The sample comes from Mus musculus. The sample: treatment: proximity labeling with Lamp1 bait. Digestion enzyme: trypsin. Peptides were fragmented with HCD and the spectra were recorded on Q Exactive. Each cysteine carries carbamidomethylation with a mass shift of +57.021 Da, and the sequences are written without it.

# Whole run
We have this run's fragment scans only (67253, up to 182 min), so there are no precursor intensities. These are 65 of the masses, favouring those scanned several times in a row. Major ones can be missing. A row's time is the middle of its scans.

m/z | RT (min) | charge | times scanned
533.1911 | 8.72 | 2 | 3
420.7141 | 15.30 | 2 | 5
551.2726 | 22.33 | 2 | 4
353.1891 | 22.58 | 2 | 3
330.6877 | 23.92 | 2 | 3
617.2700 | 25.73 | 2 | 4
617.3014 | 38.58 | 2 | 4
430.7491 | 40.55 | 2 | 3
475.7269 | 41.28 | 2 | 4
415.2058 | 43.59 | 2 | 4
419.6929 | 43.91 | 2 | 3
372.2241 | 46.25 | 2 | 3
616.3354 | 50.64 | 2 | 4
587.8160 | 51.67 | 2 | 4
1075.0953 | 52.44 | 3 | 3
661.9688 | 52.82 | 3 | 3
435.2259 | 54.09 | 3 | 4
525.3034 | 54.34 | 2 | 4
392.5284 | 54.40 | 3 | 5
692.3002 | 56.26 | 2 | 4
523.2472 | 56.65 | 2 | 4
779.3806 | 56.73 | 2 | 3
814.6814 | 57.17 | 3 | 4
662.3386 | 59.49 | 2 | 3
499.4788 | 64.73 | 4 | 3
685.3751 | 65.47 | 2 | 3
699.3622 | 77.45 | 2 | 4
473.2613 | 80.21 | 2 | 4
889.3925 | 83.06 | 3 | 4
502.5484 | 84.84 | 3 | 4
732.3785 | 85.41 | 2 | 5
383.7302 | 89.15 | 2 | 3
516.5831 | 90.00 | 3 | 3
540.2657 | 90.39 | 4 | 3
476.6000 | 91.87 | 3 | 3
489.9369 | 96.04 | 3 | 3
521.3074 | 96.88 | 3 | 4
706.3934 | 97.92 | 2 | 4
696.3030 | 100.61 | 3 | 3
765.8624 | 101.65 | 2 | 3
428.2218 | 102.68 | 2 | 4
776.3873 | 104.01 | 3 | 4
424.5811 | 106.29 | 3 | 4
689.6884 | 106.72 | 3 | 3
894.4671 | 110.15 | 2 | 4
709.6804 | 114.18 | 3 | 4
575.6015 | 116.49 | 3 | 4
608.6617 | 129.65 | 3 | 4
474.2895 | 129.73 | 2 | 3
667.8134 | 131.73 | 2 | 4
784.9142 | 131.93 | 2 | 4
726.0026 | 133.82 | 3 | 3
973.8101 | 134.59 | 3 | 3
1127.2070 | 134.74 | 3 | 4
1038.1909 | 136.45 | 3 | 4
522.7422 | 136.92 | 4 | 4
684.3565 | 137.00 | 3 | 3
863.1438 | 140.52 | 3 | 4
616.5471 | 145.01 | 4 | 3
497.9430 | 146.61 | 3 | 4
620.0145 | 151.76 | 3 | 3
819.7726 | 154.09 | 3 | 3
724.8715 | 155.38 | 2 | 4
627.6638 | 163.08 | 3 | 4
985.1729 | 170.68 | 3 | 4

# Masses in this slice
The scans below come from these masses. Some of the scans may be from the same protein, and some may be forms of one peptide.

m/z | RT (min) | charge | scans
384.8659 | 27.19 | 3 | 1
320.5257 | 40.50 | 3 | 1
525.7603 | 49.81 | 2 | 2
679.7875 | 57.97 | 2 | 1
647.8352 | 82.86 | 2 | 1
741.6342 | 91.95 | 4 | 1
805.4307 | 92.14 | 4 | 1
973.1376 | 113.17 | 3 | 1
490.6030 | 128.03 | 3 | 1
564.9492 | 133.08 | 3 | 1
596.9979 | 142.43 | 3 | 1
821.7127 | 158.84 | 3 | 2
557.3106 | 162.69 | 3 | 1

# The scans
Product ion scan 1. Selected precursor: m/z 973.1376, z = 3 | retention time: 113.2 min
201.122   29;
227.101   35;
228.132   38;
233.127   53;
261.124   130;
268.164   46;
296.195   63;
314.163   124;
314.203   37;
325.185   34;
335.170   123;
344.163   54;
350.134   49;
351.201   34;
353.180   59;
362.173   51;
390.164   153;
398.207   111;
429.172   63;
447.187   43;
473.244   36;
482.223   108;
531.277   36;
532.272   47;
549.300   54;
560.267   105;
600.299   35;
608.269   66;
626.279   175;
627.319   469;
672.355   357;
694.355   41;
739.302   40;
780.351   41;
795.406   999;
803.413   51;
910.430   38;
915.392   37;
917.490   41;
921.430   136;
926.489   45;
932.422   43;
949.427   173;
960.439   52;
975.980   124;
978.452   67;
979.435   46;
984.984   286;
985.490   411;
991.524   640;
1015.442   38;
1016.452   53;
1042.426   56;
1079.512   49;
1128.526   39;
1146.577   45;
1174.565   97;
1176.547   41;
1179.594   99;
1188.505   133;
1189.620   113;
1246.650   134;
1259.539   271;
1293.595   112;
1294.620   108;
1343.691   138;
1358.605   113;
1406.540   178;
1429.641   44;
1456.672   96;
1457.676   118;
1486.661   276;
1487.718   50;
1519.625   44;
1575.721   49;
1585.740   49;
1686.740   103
What each peak is: 473.24 = y5, 627.32 = y7 +PG, 314.16 = y7 2+, 795.41 = y9 +PA, 398.21 = y9 2+, 991.52 = y11 +PV, 1189.62 = y13 +PT, 1246.65 = y14 +G, 1343.69 = y15 +P, 672.36 = y15 2+, 984.98 = y22 2+, 350.13 = b3 +EGY, 447.19 = b4 +P, 560.27 = b5 +L, 949.43 = b8 +PYE, 1585.74 = y18-NH3, 975.98 = y22-H2O 2+, 429.17 = b4-H2O, 532.27 = a5, 921.43 = a8, 227.10 = internal-EP, 233.13 = internal-YP-CO, 261.12 = internal-YP, 268.16 = internal-VPA, 353.18 = internal-PGPT, 390.16 = internal-PYE, 482.22 = internal-PPATD, 549.30 = internal-PGPTPV, 600.30 = internal-PLPYE, 985.49 = y22 2+ 13C
Peptide candidates:
1. EGYPLPYEPPATDGSPGPTPVPAPGPGSGR | 0.90
Protein: Disks large-associated protein 3 (Dlgap3, Q6PFD5)

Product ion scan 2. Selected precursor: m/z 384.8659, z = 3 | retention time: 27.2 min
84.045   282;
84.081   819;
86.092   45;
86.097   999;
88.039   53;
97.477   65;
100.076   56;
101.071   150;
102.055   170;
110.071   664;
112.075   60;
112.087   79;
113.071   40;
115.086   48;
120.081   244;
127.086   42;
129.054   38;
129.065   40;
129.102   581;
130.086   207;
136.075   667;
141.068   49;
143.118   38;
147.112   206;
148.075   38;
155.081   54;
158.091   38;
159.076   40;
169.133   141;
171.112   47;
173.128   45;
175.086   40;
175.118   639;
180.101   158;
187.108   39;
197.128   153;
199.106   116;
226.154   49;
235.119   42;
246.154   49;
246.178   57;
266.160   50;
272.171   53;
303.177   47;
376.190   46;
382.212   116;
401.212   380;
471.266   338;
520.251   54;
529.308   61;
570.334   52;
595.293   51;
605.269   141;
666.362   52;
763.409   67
What each peak is: 175.12 = y1 +R, 401.21 = y3 +PE, 529.31 = y4 +K, 666.36 = y5 +H, 763.41 = y6 +P, 382.21 = y6 2+, 520.25 = y8 2+ +M(+15.99)E, 158.09 = y1-NH3, 197.13 = b2-CH4SO, 84.05 = E-H2O immonium, 84.08 = K-NH3 immonium, 86.10 = L/I immonium, 102.06 = E immonium, 110.07 = H immonium, 112.09 = R-NH3 immonium
Peptide candidates:
1. LM(+15.99)EPHKPER | 0.99
Protein: Protein phosphatase 1F (Ppm1f, Q8CGA0)

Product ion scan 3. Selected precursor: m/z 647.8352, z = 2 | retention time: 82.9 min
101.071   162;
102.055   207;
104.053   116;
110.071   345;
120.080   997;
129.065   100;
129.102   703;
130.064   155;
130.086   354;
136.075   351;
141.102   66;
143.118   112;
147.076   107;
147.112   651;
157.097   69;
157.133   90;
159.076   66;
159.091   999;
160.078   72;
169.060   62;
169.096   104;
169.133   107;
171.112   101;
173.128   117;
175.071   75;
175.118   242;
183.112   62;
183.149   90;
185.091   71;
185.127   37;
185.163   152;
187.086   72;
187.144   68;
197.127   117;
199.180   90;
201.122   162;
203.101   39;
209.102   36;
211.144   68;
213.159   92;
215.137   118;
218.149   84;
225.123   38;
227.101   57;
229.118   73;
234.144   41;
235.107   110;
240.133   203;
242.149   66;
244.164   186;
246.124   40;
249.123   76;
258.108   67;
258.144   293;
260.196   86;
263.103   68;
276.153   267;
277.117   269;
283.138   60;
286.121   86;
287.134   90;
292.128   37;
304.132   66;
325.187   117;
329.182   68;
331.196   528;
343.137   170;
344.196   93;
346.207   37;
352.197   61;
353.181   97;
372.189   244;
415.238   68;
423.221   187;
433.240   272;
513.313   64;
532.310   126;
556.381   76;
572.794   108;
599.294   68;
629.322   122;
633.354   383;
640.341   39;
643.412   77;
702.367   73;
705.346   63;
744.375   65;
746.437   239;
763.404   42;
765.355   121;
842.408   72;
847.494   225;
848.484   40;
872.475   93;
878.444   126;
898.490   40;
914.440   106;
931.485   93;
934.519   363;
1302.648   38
What each peak is: 147.11 = y1 +K, 218.15 = y2 +A, 346.21 = y3 +Q, 433.24 = y4 +S, 532.31 = y5 +V, 633.35 = y6 +T, 746.44 = y7 +L, 847.49 = y8 +T, 934.52 = y9 +S, 175.07 = b2 +SS, 129.10 = y1-H2O, 130.09 = y1-NH3, 201.12 = y2-NH3, 329.18 = y3-NH3, 415.24 = y8-H2O 2+, 343.14 = b3-H2O, 147.08 = a2, 287.13 = internal-SQA, 101.07 = Q immonium, 159.09 = W immonium
Peptide candidates:
1. SSWSTLTVSQAK | 0.99
Protein: Disks large-associated protein 2 (Dlgap2, Q8BJ42)

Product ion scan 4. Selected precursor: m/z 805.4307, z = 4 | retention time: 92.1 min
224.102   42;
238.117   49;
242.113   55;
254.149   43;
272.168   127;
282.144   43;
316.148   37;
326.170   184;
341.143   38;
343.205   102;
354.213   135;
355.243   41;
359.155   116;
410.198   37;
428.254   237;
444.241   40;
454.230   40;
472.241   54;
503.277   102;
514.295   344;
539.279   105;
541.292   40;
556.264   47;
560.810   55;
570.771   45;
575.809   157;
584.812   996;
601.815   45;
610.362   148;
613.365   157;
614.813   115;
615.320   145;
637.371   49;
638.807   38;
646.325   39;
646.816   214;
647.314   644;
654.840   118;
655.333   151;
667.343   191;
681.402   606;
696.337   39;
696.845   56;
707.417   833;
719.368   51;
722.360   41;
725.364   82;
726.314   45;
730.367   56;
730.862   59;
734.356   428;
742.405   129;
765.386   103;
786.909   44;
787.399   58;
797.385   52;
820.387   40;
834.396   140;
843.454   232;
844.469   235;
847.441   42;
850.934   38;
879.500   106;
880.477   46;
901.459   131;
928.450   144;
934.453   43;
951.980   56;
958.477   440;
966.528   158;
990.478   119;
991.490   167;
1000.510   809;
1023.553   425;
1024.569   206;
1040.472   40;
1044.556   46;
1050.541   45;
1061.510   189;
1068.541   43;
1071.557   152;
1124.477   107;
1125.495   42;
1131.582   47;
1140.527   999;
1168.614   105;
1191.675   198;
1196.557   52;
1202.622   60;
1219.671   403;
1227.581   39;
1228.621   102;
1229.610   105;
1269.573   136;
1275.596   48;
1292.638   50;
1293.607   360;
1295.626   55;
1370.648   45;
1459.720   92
What each peak is: 272.17 = y2 +PR, 343.21 = y3 +A, 610.36 = y6 +PAV, 707.42 = y7 +P, 354.21 = y7 2+, 844.47 = y8 +H, 1044.56 = y10 +AE, 1131.58 = y11 +S, 1202.62 = y12 +A, 601.82 = y12 2+, 1459.72 = y14 +QE, 730.37 = y14 2+, 786.91 = y15 2+ +I, 850.93 = y16 2+ +Q, 901.46 = y17 2+ +T, 951.98 = y18 2+ +T, 1000.51 = y19 2+ +P, 667.34 = y19 3+, 355.24 = b3 +VRV, 681.40 = b6 +PTQ, 879.50 = b8 +PT, 966.53 = b9 +S, 1023.55 = b10 +G, 560.81 = b11 2+ +P, 1219.67 = b12 +V, 880.48 = b17 2+, 991.49 = y19-H2O 2+, 503.28 = b10-H2O 2+, 1191.68 = a12, 224.10 = internal-SGP-H2O, 242.11 = internal-SGP, 254.15 = internal-GPV, 359.16 = internal-EASA, 444.24 = internal-TTQI, 539.28 = internal-PTSGPV, 541.29 = internal-PTTQI
Peptide candidates:
1. VRVPTQPTSGPVPTTQIQEASAEHPPAVAPR | 0.99
Protein: NADH:ubiquinone oxidoreductase core subunit V3 (Ndufv3, Q3U422)

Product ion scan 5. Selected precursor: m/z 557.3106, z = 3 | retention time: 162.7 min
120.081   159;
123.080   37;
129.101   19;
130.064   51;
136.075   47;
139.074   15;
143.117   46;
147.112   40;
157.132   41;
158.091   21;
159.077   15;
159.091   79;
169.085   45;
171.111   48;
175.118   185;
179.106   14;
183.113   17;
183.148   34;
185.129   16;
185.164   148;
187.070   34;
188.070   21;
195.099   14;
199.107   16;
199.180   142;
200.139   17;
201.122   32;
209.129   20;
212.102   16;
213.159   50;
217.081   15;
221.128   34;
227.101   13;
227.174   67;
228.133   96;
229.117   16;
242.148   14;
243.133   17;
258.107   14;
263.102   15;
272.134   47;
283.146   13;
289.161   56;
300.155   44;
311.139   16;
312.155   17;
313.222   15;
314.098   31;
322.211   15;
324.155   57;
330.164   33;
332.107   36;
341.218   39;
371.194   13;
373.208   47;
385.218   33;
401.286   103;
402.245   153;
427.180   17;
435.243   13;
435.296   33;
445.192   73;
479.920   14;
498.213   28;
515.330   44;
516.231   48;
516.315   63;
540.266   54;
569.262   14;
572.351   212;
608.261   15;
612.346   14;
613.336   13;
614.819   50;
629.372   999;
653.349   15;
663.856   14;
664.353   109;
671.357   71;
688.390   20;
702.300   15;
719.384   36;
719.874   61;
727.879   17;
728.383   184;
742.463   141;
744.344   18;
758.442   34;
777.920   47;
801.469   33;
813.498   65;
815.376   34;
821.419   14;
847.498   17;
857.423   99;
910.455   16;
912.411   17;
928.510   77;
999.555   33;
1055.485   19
What each peak is: 175.12 = y1 +R, 289.16 = y2 +N, 402.25 = y3 +L, 515.33 = y4 +L, 572.35 = y5 +G, 629.37 = y6 +G, 742.46 = y7 +L, 813.50 = y8 +A, 928.51 = y9 +D, 999.56 = y10 +A, 227.17 = b2 +LL, 671.36 = b6, 857.42 = b8 +AD, 158.09 = y1-NH3, 272.13 = y2-NH3, 385.22 = y3-NH3, 612.35 = y6-NH3, 540.27 = b5-H2O, 653.35 = b6-H2O, 910.46 = b9-H2O, 199.18 = a2, 143.12 = internal-LG-CO, 157.13 = internal-LA-CO, 159.08 = internal-AD-CO, 171.11 = internal-LG, 185.13 = internal-LA, 187.07 = internal-AD, 200.14 = internal-LN-CO, 201.12 = internal-LD-CO, 217.08 = internal-SE, 228.13 = internal-LN, 229.12 = internal-LD, 242.15 = internal-ALG, 243.13 = internal-EL, 258.11 = internal-ADA, 300.16 = internal-LAD, 312.16 = internal-SEL-H2O, 314.10 = internal-DSE-H2O, 330.16 = internal-SEL, 332.11 = internal-DSE, 341.22 = internal-LLN, 371.19 = internal-LADA, 445.19 = internal-LDSE
Peptide candidates:
1. LLDSELADALGGLLNR | 0.99
Protein: Methionine--tRNA ligase, mitochondrial (Mars2, Q499X9)

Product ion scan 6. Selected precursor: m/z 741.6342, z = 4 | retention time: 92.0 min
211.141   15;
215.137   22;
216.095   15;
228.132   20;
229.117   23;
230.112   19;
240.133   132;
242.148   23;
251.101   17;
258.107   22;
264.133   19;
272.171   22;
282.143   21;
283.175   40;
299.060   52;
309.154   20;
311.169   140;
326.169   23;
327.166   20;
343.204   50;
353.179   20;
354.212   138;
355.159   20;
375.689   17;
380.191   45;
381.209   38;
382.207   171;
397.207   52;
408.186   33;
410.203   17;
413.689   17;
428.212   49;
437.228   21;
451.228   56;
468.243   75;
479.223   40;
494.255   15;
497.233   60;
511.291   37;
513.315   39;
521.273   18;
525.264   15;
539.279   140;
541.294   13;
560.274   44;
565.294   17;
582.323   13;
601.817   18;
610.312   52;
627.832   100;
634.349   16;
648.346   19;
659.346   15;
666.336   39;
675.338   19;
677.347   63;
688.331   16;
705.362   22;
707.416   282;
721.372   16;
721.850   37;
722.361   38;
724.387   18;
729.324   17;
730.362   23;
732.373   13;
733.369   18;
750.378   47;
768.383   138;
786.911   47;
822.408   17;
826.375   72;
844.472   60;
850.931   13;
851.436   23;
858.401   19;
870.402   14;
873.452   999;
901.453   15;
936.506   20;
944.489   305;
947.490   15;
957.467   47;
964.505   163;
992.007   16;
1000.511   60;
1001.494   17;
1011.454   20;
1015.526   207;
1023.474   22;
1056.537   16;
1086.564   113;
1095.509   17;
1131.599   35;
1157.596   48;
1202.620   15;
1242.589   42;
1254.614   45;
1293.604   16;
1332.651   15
Relative to scan 4, this peptide measures about 255.19 Da lighter. Recurring here: scan 4's y11, y12, y12 2+, y14 2+, y15 2+, y16 2+, y17 2+ and y19 2+. Shifted by that mass: scan 4's b10 to 768.38 (b8 here), b12 to 964.51 (b10 here).
What each peak is: 272.17 = y2 +PR, 343.20 = y3 +A, 513.32 = y5 +AV, 707.42 = y7 +PP, 354.21 = y7 2+, 844.47 = y8 +H, 1131.60 = y11 +SAE, 1202.62 = y12 +A, 601.82 = y12 2+, 666.34 = y13 2+ +E, 730.36 = y14 2+ +Q, 786.91 = y15 2+ +I, 850.93 = y16 2+ +Q, 901.45 = y17 2+ +T, 1000.51 = y19 2+ +PT, 768.38 = b8, 964.51 = b10 +PV, 721.37 = y14-H2O 2+, 721.85 = y14-NH3 2+, 992.01 = y19-NH3 2+, 750.38 = b8-H2O, 947.49 = b10-NH3, 936.51 = a10, 230.11 = internal-ASA, 242.15 = internal-AVA, 309.15 = internal-PTQ-H2O, 327.17 = internal-PTQ, 428.21 = internal-TQPT, 525.26 = internal-PTQPT, 539.28 = internal-PTSGPV, 541.29 = internal-PTTQI, 851.44 = y16 2+ 13C
Peptide candidates:
1. VPTQPTSGPVPTTQIQEASAEHPPAVAPR | 0.99
Protein: NADH:ubiquinone oxidoreductase core subunit V3 (Ndufv3, Q3U422)

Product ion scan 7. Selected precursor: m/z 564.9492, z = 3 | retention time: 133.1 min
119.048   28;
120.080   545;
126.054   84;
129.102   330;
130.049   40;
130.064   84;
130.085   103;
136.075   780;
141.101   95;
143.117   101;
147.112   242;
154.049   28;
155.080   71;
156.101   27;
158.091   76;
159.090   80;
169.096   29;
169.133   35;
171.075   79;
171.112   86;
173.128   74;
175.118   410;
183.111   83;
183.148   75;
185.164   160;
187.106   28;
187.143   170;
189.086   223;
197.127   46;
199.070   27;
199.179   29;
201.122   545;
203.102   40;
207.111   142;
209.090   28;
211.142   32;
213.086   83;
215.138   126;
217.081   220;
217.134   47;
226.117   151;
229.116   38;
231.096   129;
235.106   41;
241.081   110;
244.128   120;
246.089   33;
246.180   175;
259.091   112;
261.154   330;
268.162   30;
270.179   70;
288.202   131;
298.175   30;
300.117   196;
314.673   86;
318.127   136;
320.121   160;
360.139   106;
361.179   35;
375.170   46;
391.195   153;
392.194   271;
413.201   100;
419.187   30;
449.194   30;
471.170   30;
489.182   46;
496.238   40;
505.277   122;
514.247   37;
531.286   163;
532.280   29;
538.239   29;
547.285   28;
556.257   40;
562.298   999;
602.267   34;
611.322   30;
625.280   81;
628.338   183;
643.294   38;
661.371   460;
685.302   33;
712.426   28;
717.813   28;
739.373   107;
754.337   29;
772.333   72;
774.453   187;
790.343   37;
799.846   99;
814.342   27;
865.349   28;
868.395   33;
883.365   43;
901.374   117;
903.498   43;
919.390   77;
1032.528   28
What each peak is: 147.11 = y1 +K, 261.15 = y2 +N, 392.19 = y3 +M, 505.28 = y4 +L, 562.30 = y5 +G, 661.37 = y6 +V, 774.45 = y7 +L, 903.50 = y8 +E, 1032.53 = y9 +E, 217.08 = b2 +SE, 318.13 = b3 +T, 790.34 = b7, 919.39 = b8 +E, 129.10 = y1-H2O, 130.09 = y1-NH3, 244.13 = y2-NH3, 375.17 = y3-NH3, 199.07 = b2-H2O, 300.12 = b3-H2O, 413.20 = b4-H2O, 514.25 = b5-H2O, 643.29 = b6-H2O, 772.33 = b7-H2O, 901.37 = b8-H2O, 189.09 = a2, 270.18 = internal-LVG, 360.14 = internal-TEE, 489.18 = internal-TEEE
Peptide candidates:
1. SETITEEELVGLMNK | 0.99
Protein: Carbonyl reductase [NADPH] 1 (Cbr1, P48758)

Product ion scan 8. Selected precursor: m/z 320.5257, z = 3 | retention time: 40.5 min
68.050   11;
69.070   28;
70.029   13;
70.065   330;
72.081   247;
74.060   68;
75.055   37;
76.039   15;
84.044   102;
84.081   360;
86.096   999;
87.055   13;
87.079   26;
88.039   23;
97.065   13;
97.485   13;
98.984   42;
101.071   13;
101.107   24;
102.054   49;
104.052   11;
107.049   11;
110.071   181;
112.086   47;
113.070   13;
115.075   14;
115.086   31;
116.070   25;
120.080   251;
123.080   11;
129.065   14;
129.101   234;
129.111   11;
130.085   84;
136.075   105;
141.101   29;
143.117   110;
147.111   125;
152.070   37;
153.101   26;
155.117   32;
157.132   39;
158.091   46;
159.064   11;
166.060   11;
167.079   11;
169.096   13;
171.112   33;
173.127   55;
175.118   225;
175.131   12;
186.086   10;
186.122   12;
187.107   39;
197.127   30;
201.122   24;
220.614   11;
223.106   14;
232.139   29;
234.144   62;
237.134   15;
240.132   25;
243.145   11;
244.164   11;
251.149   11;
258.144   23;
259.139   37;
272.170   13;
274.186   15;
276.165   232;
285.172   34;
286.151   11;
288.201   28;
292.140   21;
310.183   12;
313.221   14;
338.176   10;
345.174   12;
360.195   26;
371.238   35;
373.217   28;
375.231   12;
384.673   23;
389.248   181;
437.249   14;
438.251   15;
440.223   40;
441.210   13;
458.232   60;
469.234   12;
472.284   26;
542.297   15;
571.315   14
What each peak is: 175.12 = y1 +R, 276.17 = y2 +T, 389.25 = y3 +L, 243.15 = b2 +KN, 458.23 = b5 +AGS, 571.32 = b6 +L, 158.09 = y1-NH3, 259.14 = y2-NH3, 371.24 = y3-H2O, 186.12 = y3-H2O 2+, 113.07 = b2-H2O 2+, 440.22 = b5-H2O, 441.21 = b5-NH3, 220.61 = b5-H2O 2+, 101.11 = a1, 240.13 = internal-GSL-H2O, 258.14 = internal-GSL, 74.06 = T immonium, 84.08 = K-NH3 immonium, 86.10 = L/I immonium, 87.06 = N immonium, 112.09 = R-NH3 immonium, 129.11 = R immonium
Peptide candidates:
1. KNAGSLLTR | 0.99
Protein: V-type proton ATPase subunit C 1 (Atp6v1c1, Q9Z1G3)

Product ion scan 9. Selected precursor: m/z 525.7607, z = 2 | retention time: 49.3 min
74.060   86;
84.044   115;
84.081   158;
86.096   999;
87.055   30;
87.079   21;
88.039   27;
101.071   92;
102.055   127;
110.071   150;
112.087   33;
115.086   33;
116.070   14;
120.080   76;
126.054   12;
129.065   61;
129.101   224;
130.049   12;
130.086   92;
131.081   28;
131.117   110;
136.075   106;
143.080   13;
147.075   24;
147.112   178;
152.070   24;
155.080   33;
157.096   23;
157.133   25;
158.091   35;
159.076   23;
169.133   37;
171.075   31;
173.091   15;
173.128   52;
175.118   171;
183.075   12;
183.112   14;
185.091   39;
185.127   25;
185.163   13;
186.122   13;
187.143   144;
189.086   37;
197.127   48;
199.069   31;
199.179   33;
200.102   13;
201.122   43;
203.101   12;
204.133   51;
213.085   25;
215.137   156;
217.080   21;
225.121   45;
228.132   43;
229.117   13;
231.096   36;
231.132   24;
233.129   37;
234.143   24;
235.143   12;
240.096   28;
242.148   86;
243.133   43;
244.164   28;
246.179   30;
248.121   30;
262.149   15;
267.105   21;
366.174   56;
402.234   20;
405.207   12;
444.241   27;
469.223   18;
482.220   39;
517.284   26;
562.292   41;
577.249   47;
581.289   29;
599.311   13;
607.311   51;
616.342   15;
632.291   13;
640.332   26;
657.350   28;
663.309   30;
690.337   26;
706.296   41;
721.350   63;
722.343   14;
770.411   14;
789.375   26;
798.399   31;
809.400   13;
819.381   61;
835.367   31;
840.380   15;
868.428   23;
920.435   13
What each peak is: 147.11 = y1 +K, 246.18 = y2 +V, 607.31 = y5 +M(+15.99)DV, 721.35 = y6 +N, 217.08 = b2 +ES, 129.10 = y1-H2O, 130.09 = y1-NH3, 657.35 = y6-CH4SO, 199.07 = b2-H2O, 102.06 = a1, 189.09 = a2, 84.04 = E-H2O immonium, 84.08 = K-NH3 immonium, 86.10 = L/I immonium, 87.06 = N immonium, 88.04 = D immonium
Peptide candidates:
1. ESLNM(+15.99)DVVK | 0.99
Protein: Kinesin light chain 1 (Klc1, O88447)

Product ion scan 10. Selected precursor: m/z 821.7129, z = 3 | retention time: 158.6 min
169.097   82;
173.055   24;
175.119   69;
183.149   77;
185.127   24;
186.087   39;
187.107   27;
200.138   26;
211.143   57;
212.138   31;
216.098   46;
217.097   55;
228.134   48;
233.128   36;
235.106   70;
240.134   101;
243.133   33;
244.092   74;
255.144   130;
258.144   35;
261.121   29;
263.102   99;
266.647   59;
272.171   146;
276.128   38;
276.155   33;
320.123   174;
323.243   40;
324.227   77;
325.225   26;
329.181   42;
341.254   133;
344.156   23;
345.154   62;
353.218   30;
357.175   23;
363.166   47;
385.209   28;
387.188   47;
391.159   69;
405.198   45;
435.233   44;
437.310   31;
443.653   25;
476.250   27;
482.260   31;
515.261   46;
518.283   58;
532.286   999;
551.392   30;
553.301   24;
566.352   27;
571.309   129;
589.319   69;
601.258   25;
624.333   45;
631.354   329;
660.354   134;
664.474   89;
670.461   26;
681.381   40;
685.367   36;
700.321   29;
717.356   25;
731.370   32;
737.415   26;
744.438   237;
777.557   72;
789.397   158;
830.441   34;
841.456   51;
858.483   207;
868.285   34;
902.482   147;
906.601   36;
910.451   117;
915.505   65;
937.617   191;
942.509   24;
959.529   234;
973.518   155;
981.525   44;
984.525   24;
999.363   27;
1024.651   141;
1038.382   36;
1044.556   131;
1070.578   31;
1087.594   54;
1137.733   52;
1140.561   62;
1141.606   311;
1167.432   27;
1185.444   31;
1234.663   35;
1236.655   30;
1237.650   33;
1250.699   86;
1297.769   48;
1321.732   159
What each peak is: 175.12 = y1 +R, 272.17 = y2 +P, 435.23 = y3 +Y, 532.29 = y4 +P, 266.65 = y4 2+, 255.14 = y2-NH3, 515.26 = y4-NH3, 240.13 = internal-SIG-H2O, 258.14 = internal-SIG
Peptide candidates:
1. SRCSSIGVQDSEFPDHQPYPR picked at isotope +1 | 0.70
Protein: Disks large-associated protein 2 (Dlgap2, Q8BJ42), if the peptide is right

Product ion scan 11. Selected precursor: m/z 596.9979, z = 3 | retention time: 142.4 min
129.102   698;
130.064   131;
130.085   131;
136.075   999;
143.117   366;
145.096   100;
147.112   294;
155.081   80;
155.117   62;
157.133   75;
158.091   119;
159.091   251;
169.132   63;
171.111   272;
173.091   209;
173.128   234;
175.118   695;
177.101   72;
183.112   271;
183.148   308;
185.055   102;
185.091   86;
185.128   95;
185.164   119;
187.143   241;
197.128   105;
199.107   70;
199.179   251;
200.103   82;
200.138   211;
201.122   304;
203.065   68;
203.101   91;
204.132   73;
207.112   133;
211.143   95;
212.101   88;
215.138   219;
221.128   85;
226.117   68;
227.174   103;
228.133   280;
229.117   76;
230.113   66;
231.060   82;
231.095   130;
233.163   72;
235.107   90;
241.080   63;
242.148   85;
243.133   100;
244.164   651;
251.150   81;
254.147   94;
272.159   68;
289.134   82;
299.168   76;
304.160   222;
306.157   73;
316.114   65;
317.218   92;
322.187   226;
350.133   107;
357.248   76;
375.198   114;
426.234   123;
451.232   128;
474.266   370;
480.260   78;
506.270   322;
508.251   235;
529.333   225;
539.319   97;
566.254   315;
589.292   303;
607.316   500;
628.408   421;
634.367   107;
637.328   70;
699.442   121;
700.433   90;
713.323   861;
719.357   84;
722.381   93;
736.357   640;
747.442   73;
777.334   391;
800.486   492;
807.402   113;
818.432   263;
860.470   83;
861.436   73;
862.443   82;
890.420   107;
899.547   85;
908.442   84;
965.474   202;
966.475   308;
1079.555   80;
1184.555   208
What each peak is: 147.11 = y1 +K, 244.16 = y2 +P, 357.25 = y3 +L, 529.33 = y5 +AT, 628.41 = y6 +V, 699.44 = y7 +A, 800.49 = y8 +T, 899.55 = y9 +V, 228.13 = b2 +VQ, 299.17 = b3 +A, 777.33 = b7, 890.42 = b8 +L, 129.10 = y1-H2O, 130.09 = y1-NH3, 200.14 = a2, 242.15 = internal-AVA, 254.15 = internal-VTA-H2O, 272.16 = internal-VTA, 316.11 = internal-AED, 350.13 = internal-DYA, 136.08 = Y immonium
Peptide candidates:
1. VQAEDYALVTAVATLPK | 0.99
Protein: Methionine--tRNA ligase, mitochondrial (Mars2, Q499X9)

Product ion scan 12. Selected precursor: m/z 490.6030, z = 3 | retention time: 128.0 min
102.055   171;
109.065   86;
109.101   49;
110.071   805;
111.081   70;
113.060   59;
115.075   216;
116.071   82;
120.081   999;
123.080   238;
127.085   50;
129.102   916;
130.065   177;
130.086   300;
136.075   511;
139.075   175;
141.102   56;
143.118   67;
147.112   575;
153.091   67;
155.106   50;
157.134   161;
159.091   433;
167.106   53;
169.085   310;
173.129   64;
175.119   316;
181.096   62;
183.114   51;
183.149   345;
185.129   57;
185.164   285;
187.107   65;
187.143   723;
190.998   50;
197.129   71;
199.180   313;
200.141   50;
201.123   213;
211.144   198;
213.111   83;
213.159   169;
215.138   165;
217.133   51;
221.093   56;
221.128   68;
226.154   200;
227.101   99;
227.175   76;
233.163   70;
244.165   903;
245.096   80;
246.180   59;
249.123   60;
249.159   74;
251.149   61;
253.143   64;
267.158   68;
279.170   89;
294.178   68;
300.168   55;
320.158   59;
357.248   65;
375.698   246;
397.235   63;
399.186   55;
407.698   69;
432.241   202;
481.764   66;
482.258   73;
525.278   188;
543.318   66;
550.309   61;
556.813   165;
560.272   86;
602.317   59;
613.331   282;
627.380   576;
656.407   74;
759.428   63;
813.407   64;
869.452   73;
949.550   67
What each peak is: 147.11 = y1 +K, 244.17 = y2 +P, 357.25 = y3 +L, 543.32 = y4 +W, 656.41 = y5 +L, 397.24 = y6 2+ +H, 949.55 = y8 +GV, 556.81 = y9 2+ +Y, 245.10 = b2 +M(+15.99)P, 407.70 = b7 2+, 129.10 = y1-H2O, 130.09 = y1-NH3, 226.15 = y2-H2O, 181.10 = b2-CH4SO, 294.18 = b3-CH4SO, 613.33 = b6-CH4SO, 320.16 = internal-YGV, 550.31 = internal-HLWL, 110.07 = H immonium, 136.08 = Y immonium, 159.09 = W immonium
Peptide candidates:
1. M(+15.99)PLYGVHLWLPK | 0.99
Protein: NADH-ubiquinone oxidoreductase chain 4 (Mtnd4, P03911)

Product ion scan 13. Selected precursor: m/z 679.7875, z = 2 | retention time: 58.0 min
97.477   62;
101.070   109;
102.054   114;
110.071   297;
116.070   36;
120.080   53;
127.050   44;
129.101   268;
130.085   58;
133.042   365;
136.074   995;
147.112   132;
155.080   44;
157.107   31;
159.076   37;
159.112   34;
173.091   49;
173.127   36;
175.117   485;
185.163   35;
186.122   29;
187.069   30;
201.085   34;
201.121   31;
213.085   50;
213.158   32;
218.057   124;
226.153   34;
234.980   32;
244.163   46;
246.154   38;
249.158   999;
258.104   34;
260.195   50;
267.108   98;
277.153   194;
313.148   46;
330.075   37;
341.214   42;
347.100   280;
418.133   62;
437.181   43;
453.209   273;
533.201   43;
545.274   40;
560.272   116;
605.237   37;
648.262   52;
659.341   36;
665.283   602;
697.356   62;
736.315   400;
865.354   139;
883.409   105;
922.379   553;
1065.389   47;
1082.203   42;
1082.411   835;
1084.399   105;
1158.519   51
What each peak is: 175.12 = y1 +R, 453.21 = y3 +YD, 665.28 = y5 +PD, 736.32 = y6 +A, 865.35 = y7 +E, 922.38 = y8 +G, 1082.41 = y9 +C, 277.15 = b2 +YI, 437.18 = b3 +C, 157.11 = y1-H2O, 648.26 = y5-NH3, 1065.39 = y9-NH3, 533.20 = y9-NH3 2+, 605.24 = b5-H2O, 249.16 = a2, 159.08 = internal-GE-CO, 173.09 = internal-EA-CO, 187.07 = internal-GE, 201.09 = internal-EA, 213.09 = internal-PD, 218.06 = internal-CG, 258.10 = internal-GEA, 347.10 = internal-CGE, 418.13 = internal-CGEA, 102.05 = E immonium, 133.04 = C(cam) immonium, 136.07 = Y immonium
Peptide candidates:
1. YICGEAPDYDR | 0.99
Protein: Glutathione S-transferase Mu 5 (Gstm5, P48774)

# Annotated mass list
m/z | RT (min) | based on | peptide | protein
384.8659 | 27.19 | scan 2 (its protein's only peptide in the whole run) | LM(+15.99)EPHKPER | Ppm1f (rests on one peptide)
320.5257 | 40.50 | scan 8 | KNAGSLLTR | Atp6v1c1
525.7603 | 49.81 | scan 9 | ESLNM(+15.99)DVVK | Klc1
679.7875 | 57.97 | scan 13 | YICGEAPDYDR | Gstm5
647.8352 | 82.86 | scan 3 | SSWSTLTVSQAK | Dlgap2
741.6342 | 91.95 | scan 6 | VPTQPTSGPVPTTQIQEASAEHPPAVAPR | Ndufv3
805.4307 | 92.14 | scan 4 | VRVPTQPTSGPVPTTQIQEASAEHPPAVAPR | Ndufv3
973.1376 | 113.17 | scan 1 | EGYPLPYEPPATDGSPGPTPVPAPGPGSGR | Dlgap3
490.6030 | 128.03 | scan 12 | M(+15.99)PLYGVHLWLPK | Mtnd4
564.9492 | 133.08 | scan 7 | SETITEEELVGLMNK | Cbr1
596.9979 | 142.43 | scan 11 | VQAEDYALVTAVATLPK | Mars2
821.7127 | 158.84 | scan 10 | SRCSSIGVQDSEFPDHQPYPR picked at isotope +1 (uncertain) | Dlgap2, if the peptide is right
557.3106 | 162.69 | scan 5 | LLDSELADALGGLLNR | Mars2

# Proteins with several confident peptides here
- Scans 4 and 6: 2 peptides of NADH:ubiquinone oxidoreductase core subunit V3 (Ndufv3, Q3U422). These scans cover residues 295-325 of its 468 residues.
- Scans 5 and 11: 2 peptides of Methionine--tRNA ligase, mitochondrial (Mars2, Q499X9). These scans cover residues 387-402 and 435-451 of its 586 residues.